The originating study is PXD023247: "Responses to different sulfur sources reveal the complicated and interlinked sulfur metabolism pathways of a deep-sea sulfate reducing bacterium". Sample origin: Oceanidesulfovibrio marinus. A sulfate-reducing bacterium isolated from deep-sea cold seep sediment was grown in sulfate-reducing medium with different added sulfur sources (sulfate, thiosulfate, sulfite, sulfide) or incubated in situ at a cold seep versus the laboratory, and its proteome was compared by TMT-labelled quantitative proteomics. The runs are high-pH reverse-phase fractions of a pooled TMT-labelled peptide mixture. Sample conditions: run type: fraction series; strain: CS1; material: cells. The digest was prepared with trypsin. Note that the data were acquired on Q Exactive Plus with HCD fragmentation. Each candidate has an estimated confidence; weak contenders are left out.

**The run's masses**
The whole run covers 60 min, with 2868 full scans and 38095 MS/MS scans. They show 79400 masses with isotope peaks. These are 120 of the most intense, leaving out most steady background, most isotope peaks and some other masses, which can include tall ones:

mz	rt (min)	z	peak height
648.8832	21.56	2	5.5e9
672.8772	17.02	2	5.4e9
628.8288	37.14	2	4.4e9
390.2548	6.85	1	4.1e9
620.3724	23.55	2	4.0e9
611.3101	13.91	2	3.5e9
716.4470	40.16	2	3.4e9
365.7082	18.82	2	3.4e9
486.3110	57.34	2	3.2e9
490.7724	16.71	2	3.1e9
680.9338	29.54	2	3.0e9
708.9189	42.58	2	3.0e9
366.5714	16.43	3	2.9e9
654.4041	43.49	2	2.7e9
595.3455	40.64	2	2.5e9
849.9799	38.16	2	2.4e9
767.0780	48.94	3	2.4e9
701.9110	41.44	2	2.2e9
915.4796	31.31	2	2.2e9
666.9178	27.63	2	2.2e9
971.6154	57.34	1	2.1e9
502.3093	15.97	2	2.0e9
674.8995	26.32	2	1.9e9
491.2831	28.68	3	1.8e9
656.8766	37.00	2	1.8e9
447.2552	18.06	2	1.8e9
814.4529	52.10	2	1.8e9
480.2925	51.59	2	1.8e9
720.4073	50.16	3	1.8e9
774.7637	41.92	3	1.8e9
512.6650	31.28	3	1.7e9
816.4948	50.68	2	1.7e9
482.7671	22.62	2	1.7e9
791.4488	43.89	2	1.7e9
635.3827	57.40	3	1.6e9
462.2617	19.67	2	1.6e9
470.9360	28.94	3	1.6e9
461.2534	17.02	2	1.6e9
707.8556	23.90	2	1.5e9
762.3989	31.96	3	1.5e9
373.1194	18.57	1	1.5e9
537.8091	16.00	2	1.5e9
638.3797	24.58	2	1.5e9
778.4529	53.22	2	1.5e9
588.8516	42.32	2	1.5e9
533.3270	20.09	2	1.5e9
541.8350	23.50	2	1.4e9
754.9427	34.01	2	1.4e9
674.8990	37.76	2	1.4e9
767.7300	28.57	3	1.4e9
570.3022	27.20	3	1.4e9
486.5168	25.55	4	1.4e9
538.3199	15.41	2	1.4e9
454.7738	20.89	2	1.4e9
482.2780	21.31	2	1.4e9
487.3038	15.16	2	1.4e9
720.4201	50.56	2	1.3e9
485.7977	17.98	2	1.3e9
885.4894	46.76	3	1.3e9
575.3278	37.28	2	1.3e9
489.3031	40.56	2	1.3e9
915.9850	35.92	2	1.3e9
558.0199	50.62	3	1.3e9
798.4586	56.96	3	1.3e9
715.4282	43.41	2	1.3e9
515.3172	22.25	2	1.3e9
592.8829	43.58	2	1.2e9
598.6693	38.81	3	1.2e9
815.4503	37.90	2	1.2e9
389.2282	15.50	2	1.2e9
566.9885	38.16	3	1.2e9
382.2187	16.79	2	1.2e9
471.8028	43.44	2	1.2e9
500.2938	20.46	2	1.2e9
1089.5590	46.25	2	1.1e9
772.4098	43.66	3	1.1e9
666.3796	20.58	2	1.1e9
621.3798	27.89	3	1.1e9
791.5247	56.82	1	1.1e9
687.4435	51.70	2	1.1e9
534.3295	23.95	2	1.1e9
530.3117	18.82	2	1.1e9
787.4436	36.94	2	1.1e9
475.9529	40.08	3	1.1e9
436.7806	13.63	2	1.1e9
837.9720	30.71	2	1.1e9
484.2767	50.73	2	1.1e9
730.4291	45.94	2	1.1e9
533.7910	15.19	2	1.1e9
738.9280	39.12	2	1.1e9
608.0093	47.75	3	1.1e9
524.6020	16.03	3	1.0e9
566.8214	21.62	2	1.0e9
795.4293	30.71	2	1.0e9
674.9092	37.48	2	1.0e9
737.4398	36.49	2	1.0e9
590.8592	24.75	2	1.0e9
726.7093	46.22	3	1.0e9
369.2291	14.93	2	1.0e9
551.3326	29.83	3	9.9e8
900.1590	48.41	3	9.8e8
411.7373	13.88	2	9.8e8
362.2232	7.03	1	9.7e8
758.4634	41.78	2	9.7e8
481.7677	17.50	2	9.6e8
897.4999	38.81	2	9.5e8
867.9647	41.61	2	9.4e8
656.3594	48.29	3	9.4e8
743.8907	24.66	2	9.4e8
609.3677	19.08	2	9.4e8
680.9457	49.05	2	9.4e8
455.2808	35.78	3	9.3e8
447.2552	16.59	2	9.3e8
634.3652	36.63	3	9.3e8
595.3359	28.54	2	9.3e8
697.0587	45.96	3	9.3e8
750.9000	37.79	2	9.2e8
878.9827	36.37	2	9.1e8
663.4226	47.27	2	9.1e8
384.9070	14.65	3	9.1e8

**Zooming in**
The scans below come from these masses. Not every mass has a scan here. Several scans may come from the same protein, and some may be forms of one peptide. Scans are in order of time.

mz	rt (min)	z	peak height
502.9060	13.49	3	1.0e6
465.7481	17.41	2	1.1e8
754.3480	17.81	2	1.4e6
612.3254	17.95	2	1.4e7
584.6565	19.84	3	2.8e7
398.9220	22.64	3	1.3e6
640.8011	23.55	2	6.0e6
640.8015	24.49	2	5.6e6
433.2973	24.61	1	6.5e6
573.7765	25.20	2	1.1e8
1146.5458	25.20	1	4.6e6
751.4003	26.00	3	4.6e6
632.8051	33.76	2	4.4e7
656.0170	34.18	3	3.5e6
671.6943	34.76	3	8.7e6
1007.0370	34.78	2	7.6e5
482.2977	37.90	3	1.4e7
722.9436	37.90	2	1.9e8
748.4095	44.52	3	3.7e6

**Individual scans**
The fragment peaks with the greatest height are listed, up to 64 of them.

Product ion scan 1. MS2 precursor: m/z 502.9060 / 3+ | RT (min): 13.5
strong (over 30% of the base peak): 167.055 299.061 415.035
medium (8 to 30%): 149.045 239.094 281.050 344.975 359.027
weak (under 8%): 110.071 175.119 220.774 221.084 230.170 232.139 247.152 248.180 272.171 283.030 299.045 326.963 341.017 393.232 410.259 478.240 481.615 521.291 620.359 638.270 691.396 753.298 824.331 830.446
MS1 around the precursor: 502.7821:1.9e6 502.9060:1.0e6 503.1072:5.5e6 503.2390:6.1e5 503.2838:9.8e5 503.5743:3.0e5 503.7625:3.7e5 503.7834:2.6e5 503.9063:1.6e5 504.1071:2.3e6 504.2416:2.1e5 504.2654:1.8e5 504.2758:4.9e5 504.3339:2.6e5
Peak labels: y1 = 175.119; y2 = 232.139; b1 = 393.232; b2 = 521.291; b3 = 620.359; b4 = 691.396; y4-CH4SO = 478.240; y5-CH4SO = 638.270; cleaved tag = 230.170
Rank 1: (tmt)-YQVANC(cam)YM(ox)GR [fairly confident, 90%]

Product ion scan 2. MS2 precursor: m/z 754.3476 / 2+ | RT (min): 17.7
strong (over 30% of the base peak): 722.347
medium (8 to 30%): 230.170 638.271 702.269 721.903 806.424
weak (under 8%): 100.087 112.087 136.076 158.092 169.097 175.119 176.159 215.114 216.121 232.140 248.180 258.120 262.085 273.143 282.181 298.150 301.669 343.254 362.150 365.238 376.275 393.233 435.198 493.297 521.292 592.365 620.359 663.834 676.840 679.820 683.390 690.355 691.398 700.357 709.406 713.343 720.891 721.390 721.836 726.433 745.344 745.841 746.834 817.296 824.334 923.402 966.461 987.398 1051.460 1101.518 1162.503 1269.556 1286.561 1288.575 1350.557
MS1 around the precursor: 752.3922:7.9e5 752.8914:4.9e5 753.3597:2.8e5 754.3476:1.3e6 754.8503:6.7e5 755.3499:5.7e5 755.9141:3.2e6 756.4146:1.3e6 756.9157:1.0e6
Relative to scan 1, the neutral mass is about 0.98 Da heavier. Shared peaks include scan 1's b1, b2, b3, b4, y1 and y2.
Peak labels: y1 = 175.119; y2 = 232.140; y5 = 702.269; y6 = 817.296; y8 = 987.398; b1 = 393.233; b2 = 521.292; b3 = 620.359; b4 = 691.398; b5 = 806.424; b6 = 966.461; y1-NH3 = 158.092; y2-NH3 = 215.114; y3-NH3 = 362.150; y5-CH4SO = 638.271; y7-CH4SO = 824.334; y8-CH4SO = 923.402; y9-CH4SO = 1051.460; a1 = 365.238; a2 = 493.297; a3 = 592.365; parent-CH4SO++ = 722.347; parent-H2O++ = 745.344; Imm-R-NH3 = 112.087; Imm-Y = 136.076; cleaved tag = 230.170; parent-H2O++ iso1 = 745.841
Rank 1: (tmt)-YQVAN(deam)C(cam)YM(ox)GR [confident, 99%]

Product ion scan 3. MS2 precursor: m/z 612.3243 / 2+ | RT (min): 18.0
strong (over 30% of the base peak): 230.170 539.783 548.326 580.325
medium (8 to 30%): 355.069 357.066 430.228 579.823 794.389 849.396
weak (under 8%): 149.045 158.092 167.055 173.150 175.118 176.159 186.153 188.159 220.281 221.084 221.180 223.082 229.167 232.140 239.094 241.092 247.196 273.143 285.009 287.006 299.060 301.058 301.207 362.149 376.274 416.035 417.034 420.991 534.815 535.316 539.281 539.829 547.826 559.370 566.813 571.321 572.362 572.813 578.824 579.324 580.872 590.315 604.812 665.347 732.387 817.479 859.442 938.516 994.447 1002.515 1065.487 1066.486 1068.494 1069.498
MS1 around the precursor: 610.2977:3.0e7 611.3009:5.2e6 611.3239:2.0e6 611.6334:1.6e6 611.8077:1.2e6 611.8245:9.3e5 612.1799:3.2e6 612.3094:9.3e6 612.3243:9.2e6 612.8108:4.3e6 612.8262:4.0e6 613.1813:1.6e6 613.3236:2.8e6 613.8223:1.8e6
Peak labels: y1 = 175.118; y2 = 232.140; b1 = 301.207; b6 = 732.387; y1-NH3 = 158.092; y3-NH3 = 362.149; y8-NH3 = 849.396; y9-CH4SO = 859.442; parent-CH4SO++ = 580.325; cleaved tag = 230.170
Rank 1: (tmt)-AGGM(ox)GLIM(ox)GR [fairly confident, 90%]

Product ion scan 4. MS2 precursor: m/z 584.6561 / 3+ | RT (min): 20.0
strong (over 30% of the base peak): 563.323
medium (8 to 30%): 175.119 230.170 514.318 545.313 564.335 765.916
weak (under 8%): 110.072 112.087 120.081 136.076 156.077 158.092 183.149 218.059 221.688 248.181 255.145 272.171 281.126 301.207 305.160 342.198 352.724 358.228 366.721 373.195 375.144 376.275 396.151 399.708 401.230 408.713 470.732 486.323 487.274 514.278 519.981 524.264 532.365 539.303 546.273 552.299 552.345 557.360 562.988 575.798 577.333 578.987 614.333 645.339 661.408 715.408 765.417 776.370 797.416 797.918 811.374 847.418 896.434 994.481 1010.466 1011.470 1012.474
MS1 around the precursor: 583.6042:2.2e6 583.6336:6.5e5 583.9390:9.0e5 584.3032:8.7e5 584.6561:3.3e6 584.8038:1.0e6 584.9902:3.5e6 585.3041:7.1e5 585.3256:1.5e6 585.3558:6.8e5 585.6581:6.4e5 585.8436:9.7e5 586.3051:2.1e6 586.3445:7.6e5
Peak labels: y1 = 376.275; y3 = 532.365; y4 = 661.408; b1 = 301.207; b4++ = 366.721; b7++ = 546.273; b4-NH3 = 715.408; parent-CH4SO+++ = 563.323; Imm-R-NH3 = 112.087; Imm-F = 120.081; cleaved tag = 230.170
Rank 1: (tmt)-AFQRPM(ox)DEGVK(tmt) [fairly confident, 90%]
Likely interfering peptide: (tmt)-QTGEMAFR (2+, m/z 584.80): y1 = 175.119; y4 = 524.264; b4 = 645.339; y7 = 811.374; b6 = 847.418; b7 = 994.481

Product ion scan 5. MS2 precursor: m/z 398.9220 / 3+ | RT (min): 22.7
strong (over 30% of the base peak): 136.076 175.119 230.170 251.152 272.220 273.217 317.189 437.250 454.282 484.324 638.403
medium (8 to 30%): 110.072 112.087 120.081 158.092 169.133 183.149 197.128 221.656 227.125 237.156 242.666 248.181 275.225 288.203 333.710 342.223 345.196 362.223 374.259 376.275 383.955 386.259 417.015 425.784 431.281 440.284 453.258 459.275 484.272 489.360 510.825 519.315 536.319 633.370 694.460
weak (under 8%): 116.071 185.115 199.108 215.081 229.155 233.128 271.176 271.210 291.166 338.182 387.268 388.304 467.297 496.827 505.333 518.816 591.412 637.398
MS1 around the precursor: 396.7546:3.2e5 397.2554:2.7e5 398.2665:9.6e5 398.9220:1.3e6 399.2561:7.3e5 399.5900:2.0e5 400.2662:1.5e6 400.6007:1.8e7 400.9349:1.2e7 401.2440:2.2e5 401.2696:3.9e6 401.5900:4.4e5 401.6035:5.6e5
Peak labels: y1 = 175.119; y2 = 288.203; y3 = 387.268; y4 = 484.324; y4++ = 242.666; y6 = 694.460; y7++ = 425.784; b1 = 345.196; b2++ = 251.152; b6++ = 454.282; b7++ = 510.825; y1-NH3 = 158.092; y2-NH3 = 271.176; y4-NH3 = 467.297; b2-NH3 = 484.272; b3-NH3++ = 291.166; Imm-R-NH3 = 112.087; cleaved tag = 230.170
Rank 1: (tmt)-DRPIPVIR [confident, 99%]

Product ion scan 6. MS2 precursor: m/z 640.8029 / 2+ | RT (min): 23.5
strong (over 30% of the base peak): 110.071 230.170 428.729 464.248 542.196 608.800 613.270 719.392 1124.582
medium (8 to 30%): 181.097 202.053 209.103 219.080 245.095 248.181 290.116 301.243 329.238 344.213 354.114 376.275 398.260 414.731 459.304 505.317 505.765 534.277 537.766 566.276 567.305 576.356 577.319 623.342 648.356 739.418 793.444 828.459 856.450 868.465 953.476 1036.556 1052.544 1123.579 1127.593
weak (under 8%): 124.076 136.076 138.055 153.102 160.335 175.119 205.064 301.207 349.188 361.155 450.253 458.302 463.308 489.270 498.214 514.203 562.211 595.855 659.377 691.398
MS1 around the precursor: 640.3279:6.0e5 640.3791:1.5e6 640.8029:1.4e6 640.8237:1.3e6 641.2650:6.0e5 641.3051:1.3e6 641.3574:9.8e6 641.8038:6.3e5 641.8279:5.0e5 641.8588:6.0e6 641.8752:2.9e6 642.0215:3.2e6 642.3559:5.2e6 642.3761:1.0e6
Peak labels: y3 = 354.114; y5 = 562.211; b1 = 301.207; b3 = 577.319; b4 = 648.356; b5 = 719.392; b6 = 856.450; b6++ = 428.729; b7++ = 464.248; b8++ = 537.766; b9++ = 566.276; y3-CH4SO = 290.116; y4-CH4SO = 361.155; y5-CH4SO = 498.214; a5 = 691.398; a6 = 828.459; parent-CH4SO++ = 608.800; Imm-H = 110.071; cleaved tag = 230.170
Rank 1: (tmt)-AFEAAHAM(ox)GM [confident, 99%]

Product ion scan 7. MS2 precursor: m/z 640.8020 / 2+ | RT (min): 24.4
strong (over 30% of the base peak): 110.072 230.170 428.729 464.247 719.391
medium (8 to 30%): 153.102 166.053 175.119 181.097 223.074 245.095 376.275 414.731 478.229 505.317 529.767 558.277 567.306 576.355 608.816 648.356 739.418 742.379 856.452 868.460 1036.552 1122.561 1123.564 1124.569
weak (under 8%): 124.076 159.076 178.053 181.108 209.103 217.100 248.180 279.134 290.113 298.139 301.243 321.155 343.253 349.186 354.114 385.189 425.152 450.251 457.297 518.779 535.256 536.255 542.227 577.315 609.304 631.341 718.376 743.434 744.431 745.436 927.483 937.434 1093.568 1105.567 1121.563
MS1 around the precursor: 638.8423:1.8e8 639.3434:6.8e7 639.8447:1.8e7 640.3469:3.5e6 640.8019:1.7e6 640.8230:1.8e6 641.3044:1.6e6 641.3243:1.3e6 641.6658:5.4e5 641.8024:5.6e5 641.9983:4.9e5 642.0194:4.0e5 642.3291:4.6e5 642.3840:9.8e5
Same precursor as scan 6. A modification may sit on another residue here, which would move the fragments between the two sites. Shared peaks include scan 6's b3, b4, b5, b6, b6++, b7++ and y3.
Peak labels: y1 = 166.053; y2 = 223.074; y3 = 354.114; y4 = 425.152; b3 = 577.315; b4 = 648.356; b5 = 719.391; b6 = 856.452; b6++ = 428.729; b7 = 927.483; b7++ = 464.247; b8++ = 529.767; b9++ = 558.277; y2-CH4SO = 159.076; internal-AH-CO = 181.108; internal-AH = 209.103; Imm-H = 110.072; cleaved tag = 230.170
Rank 1: (tmt)-AFEAAHAMGM(ox) [confident, 99%]

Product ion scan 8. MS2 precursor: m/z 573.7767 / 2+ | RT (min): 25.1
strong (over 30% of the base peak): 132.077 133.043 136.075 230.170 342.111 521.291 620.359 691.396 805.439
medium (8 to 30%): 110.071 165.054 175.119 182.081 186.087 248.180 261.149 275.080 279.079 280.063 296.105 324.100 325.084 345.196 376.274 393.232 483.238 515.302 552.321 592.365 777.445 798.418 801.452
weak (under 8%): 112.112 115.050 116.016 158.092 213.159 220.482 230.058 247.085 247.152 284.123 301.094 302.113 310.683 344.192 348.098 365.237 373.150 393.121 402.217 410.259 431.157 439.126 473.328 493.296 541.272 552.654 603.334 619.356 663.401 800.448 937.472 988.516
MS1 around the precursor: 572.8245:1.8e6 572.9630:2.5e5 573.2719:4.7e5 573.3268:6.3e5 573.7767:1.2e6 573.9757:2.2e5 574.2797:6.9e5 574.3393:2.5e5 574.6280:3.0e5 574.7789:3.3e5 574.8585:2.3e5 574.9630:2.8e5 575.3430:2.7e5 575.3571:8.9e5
Compared with scan 1, the neutral mass is about 360.16 Da lighter. The peaks in common include scan 1's b1, b2, b3 and b4.
Peak labels: y1 = 182.081; y2 = 342.111; b1 = 393.232; b2 = 521.291; b3 = 620.359; b4 = 691.396; b5 = 805.439; y2-H2O = 324.100; y3-NH3 = 439.126; b3-NH3 = 603.334; a1 = 365.237; a2 = 493.296; a3 = 592.365; a4 = 663.401; a5 = 777.445; internal-AN-CO = 158.092; internal-AN = 186.087; internal-NC(cam)-CO = 247.085; internal-NC(cam) = 275.080; Imm-C(cam) = 133.043; Imm-Y = 136.075; cleaved tag = 230.170
Rank 1: (tmt)-YQVANC(cam)Y [confident, 99%]

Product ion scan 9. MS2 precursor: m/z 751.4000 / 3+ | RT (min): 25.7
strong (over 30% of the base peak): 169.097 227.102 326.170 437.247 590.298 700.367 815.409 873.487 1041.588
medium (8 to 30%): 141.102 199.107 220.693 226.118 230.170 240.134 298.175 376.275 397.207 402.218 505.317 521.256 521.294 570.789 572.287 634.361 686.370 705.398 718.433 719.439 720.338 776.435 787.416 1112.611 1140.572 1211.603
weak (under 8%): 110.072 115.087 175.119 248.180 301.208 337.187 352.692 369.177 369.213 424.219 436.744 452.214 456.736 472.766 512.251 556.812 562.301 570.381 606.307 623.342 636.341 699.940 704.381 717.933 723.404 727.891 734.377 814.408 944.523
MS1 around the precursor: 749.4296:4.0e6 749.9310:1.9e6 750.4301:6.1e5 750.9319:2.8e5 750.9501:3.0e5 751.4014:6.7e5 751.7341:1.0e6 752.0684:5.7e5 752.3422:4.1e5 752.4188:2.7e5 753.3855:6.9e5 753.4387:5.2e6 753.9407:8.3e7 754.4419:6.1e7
Peak labels: y1 = 376.275; y2 = 505.317; y3 = 634.361; y4 = 705.398; y5 = 776.435; y6 = 873.487; y6++ = 437.247; y7 = 944.523; y7++ = 472.766; y8++ = 521.294; y9 = 1112.611; y9++ = 556.812; b2 = 402.218; b4 = 590.298; b6 = 815.409; b9 = 1140.572; b10 = 1211.603; b4-H2O = 572.287; a4 = 562.301; a6 = 787.416; internal-AP-CO = 141.102; internal-AP = 169.097; internal-TP = 199.107; internal-PQ = 226.118; internal-PE = 227.102; internal-APA = 240.134; internal-PEV = 326.170; internal-APAP = 337.187; internal-PAAE = 369.177; internal-PEVA = 397.207; internal-TPQP = 424.219; internal-PQPE = 452.214; cleaved tag = 230.170
Rank 1: (tmt)-GN(deam)STPQPEVAPAPAAEEK(tmt) [confident, 98%]

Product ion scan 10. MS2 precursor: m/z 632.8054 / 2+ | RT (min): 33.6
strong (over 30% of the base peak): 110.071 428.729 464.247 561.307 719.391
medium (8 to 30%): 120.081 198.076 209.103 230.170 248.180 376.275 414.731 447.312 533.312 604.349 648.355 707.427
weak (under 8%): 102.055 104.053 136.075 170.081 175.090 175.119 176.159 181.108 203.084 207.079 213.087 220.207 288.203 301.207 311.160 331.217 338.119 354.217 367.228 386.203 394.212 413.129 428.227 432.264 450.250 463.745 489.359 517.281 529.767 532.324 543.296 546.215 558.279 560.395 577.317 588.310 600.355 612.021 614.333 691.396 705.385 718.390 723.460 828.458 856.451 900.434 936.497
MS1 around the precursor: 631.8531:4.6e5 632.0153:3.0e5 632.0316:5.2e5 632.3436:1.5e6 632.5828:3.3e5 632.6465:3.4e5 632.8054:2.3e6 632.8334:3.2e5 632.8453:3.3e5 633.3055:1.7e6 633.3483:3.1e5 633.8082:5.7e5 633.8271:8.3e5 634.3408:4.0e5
Relative to scan 7, this peptide measures about 15.99 Da lighter. The peaks in common include scan 7's b3, b4, b5, b6, b6++, b7++, b8++ and b9++. Moved by the same mass: that scan's y2 to 207.079, y3 to 338.119.
Peak labels: y2 = 207.079; y3 = 338.119; y5 = 546.215; b1 = 301.207; b3 = 577.317; b4 = 648.355; b5 = 719.391; b6 = 856.451; b6++ = 428.729; b7++ = 464.247; b8++ = 529.767; b9++ = 558.279; a5 = 691.396; a6 = 828.458; internal-AM-CO = 175.090; internal-AH-CO = 181.108; internal-AM = 203.084; internal-AH = 209.103; Imm-E = 102.055; Imm-M = 104.053; Imm-H = 110.071; Imm-F = 120.081; cleaved tag = 230.170
Rank 1: (tmt)-AFEAAHAMGM [confident, 99%]

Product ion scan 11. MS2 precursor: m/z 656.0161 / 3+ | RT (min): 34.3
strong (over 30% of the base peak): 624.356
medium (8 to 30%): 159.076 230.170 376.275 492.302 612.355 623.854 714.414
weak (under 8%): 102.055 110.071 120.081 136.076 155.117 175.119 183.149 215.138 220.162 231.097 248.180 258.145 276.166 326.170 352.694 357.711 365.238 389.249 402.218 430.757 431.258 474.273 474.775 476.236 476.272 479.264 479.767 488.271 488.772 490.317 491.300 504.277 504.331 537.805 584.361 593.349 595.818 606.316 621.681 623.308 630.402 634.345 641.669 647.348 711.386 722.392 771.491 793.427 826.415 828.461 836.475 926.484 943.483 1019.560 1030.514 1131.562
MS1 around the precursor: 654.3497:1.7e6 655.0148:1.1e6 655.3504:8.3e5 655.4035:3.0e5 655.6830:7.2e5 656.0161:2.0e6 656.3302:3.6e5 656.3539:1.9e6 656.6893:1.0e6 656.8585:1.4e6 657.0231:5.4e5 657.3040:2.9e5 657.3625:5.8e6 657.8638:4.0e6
Peak labels: y1 = 175.119; y2 = 276.166; y3 = 389.249; y4 = 504.277; y6 = 714.414; y6++ = 357.711; y7 = 828.461; y8 = 943.483; y9 = 1030.514; y10 = 1131.562; b2 = 492.302; b3 = 593.349; b4 = 722.392; Imm-E = 102.055; Imm-Y = 136.076; cleaved tag = 230.170
Rank 1: (tmt)-VYTELTSDNPIDLTR [confident, 99%]

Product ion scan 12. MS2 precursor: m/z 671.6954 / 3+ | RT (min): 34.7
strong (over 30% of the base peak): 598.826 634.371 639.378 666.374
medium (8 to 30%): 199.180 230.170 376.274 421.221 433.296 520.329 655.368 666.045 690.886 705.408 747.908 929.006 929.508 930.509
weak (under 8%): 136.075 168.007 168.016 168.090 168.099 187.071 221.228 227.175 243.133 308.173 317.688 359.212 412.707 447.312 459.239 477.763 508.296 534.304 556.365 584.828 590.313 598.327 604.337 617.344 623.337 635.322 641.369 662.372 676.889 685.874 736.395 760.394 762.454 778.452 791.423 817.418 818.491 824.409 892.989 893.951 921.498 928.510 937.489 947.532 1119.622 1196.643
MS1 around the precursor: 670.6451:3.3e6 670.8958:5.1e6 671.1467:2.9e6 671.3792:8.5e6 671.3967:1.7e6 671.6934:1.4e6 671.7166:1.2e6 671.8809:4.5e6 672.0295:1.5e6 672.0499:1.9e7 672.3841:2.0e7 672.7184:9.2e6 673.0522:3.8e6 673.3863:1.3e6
Peak labels: y1 = 376.274; y3 = 623.337; y4 = 760.394; y5 = 817.418; y6 = 930.509; y10++ = 685.874; y11++ = 736.395; y14++ = 893.951; b2 = 227.175; b11 = 1196.643; b8-H2O = 824.409; a2 = 199.180; cleaved tag = 230.170
Rank 1: LLGEETAQQLLGHSC(cam)K(tmt) [fairly confident, 90%]

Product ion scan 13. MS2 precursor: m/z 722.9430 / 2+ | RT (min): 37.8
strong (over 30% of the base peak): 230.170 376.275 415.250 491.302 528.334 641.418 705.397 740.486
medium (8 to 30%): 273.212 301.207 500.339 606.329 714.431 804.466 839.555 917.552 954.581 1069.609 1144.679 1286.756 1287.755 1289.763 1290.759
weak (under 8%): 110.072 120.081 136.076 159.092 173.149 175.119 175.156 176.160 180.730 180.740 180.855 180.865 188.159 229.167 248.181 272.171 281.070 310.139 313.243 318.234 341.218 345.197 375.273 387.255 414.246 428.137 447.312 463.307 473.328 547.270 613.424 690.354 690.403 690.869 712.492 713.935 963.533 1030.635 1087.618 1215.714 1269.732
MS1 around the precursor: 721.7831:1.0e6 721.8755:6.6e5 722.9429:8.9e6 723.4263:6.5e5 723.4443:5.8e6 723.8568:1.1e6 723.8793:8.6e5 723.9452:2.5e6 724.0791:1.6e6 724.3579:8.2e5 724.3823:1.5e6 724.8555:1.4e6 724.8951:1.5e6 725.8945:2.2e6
Peak labels: y1 = 376.275; y2 = 491.302; y3 = 606.329; y4 = 705.397; y5 = 804.466; y6 = 917.552; y7 = 1030.635; y8 = 1144.679; b1 = 301.207; b2 = 415.250; b3 = 528.334; b4 = 641.418; b5 = 740.486; b6 = 839.555; b7 = 954.581; b8 = 1069.609; a1 = 273.212; a2 = 387.255; a3 = 500.339; a4 = 613.424; a5 = 712.492; parent-H2O++ = 713.935; parent-NH3++ = 714.431; internal-NIL = 341.218; cleaved tag = 230.170
Rank 1: (tmt)-ANILVVDDK(tmt) [confident, 99%]

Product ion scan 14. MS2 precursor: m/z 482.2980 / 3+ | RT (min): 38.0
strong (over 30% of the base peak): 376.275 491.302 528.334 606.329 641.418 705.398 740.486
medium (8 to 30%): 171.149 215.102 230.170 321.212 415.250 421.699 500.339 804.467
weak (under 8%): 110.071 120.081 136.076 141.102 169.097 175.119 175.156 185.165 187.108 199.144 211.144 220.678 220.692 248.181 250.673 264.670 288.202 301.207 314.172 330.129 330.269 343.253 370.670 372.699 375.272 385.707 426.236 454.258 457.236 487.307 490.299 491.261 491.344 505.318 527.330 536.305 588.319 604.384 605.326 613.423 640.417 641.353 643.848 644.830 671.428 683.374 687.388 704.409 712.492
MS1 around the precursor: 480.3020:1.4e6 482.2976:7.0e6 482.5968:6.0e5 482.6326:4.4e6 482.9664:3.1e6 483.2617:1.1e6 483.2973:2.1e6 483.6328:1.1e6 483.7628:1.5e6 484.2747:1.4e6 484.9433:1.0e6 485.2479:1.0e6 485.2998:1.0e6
The same neutral mass as scan 13, at another charge and at about the same time. Shared peaks include scan 13's b3, b4, b5, y1, y2, y3, y4 and y5.
Peak labels: y1 = 376.275; y2 = 491.302; y3 = 606.329; y4 = 705.398; y5 = 804.467; b1 = 301.207; b2 = 415.250; b3 = 528.334; b4 = 641.418; b5 = 740.486; y3-H2O = 588.319; y4-H2O = 687.388; a3 = 500.339; a4 = 613.423; a5 = 712.492; internal-VV-CO = 171.149; internal-VD-CO = 187.108; internal-VV = 199.144; internal-VD = 215.102; internal-VVD = 314.172; internal-VDD = 330.129; cleaved tag = 230.170
Rank 1: (tmt)-ANILVVDDK(tmt) [confident, 99%]

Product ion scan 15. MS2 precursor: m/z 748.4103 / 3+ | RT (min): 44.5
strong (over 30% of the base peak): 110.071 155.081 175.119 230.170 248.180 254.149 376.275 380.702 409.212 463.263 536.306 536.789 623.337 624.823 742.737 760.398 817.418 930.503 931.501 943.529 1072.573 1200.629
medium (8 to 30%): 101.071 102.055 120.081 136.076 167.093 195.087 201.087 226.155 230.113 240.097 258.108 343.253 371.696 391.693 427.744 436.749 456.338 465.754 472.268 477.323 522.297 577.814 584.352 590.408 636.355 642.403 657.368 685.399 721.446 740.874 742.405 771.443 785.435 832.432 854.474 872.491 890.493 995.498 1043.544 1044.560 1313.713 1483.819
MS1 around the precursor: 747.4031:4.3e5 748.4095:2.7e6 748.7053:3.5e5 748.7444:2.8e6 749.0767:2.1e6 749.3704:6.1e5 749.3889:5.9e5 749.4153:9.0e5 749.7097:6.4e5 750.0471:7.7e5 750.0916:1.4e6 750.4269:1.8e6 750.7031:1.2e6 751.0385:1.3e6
Relative to scan 12, the neutral mass is about 230.14 Da heavier. Recurring here: that scan's y1, y3, y4, y5 and y6.
Peak labels: y1 = 376.275; y2 = 536.306; y3 = 623.337; y4 = 760.398; y4++ = 380.702; y5 = 817.418; y5++ = 409.212; y6 = 930.503; y6++ = 465.754; y7++ = 522.297; b1 = 343.253; b2 = 456.338; b4 = 642.403; b5 = 771.443; b6 = 872.491; b7 = 943.529; b8 = 1072.573; b9 = 1200.629; b10 = 1313.713; b12 = 1483.819; y4-H2O++ = 371.696; y8-NH3++ = 577.814; parent-H2O+++ = 742.405; parent-NH3+++ = 742.737; internal-GH-CO = 167.093; internal-GH = 195.087; internal-AQ(deam) = 201.087; internal-Q(deam)Q-CO = 230.113; internal-Q(deam)Q = 258.108; Imm-Q = 101.071; Imm-E = 102.055; Imm-H = 110.071; cleaved tag = 230.170; y6 iso1 = 931.501
Rank 1: (tmt)-LLGEETAQ(deam)QLLGHSC(cam)K(tmt) [confident, 98%]

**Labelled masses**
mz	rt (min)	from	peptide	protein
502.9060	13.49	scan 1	(tmt)-YQVANC(cam)YM(ox)GR	fructose-bisphosphate aldolase (A0ABX6NJE4)
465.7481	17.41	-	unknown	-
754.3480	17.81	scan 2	(tmt)-YQVAN(deam)C(cam)YM(ox)GR	fructose-bisphosphate aldolase (A0ABX6NJE4)
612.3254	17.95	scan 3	(tmt)-AGGM(ox)GLIM(ox)GR	fructose-bisphosphate aldolase (A0ABX6NJE4)
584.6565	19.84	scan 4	(tmt)-AFQRPM(ox)DEGVK(tmt)	fructose-bisphosphate aldolase (A0ABX6NJE4)
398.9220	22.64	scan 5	(tmt)-DRPIPVIR	fructose-bisphosphate aldolase (A0ABX6NJE4)
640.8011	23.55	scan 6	(tmt)-AFEAAHAM(ox)GM	fructose-bisphosphate aldolase (A0ABX6NJE4)
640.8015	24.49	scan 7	(tmt)-AFEAAHAMGM(ox)	fructose-bisphosphate aldolase (A0ABX6NJE4)
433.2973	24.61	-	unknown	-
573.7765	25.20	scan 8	(tmt)-YQVANC(cam)Y	fructose-bisphosphate aldolase (A0ABX6NJE4)
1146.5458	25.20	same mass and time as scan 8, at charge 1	(tmt)-YQVANC(cam)Y	fructose-bisphosphate aldolase (A0ABX6NJE4)
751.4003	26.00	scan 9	(tmt)-GN(deam)STPQPEVAPAPAAEEK(tmt)	Response regulator (A0A6P1ZPL4)
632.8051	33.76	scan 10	(tmt)-AFEAAHAMGM	fructose-bisphosphate aldolase (A0ABX6NJE4)
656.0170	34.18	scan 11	(tmt)-VYTELTSDNPIDLTR	fructose-bisphosphate aldolase (A0ABX6NJE4)
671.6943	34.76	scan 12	LLGEETAQQLLGHSC(cam)K(tmt)	fructose-bisphosphate aldolase (A0ABX6NJE4)
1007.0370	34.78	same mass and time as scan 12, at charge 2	LLGEETAQQLLGHSC(cam)K(tmt)	fructose-bisphosphate aldolase (A0ABX6NJE4)
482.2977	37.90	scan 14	(tmt)-ANILVVDDK(tmt)	Response regulator (A0A6P1ZPL4)
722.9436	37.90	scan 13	(tmt)-ANILVVDDK(tmt)	Response regulator (A0A6P1ZPL4)
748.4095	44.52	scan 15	(tmt)-LLGEETAQ(deam)QLLGHSC(cam)K(tmt)	fructose-bisphosphate aldolase (A0ABX6NJE4)

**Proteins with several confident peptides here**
- Scans 1, 2, 3, 4, 5, 6, 7, 8, 10, 11, 12 and 15: 8 peptides of fructose-bisphosphate aldolase (E8L03_18205, A0ABX6NJE4). These scans cover residues 7-22, 45-52, 186-195, 260-284, 312-321 and 323-333 of its 350 residues.
- Scans 9, 13 and 14: 2 peptides of Response regulator (DQK91_00740, A0A6P1ZPL4). These scans cover residues 2-10 and 123-140 of its 217 residues.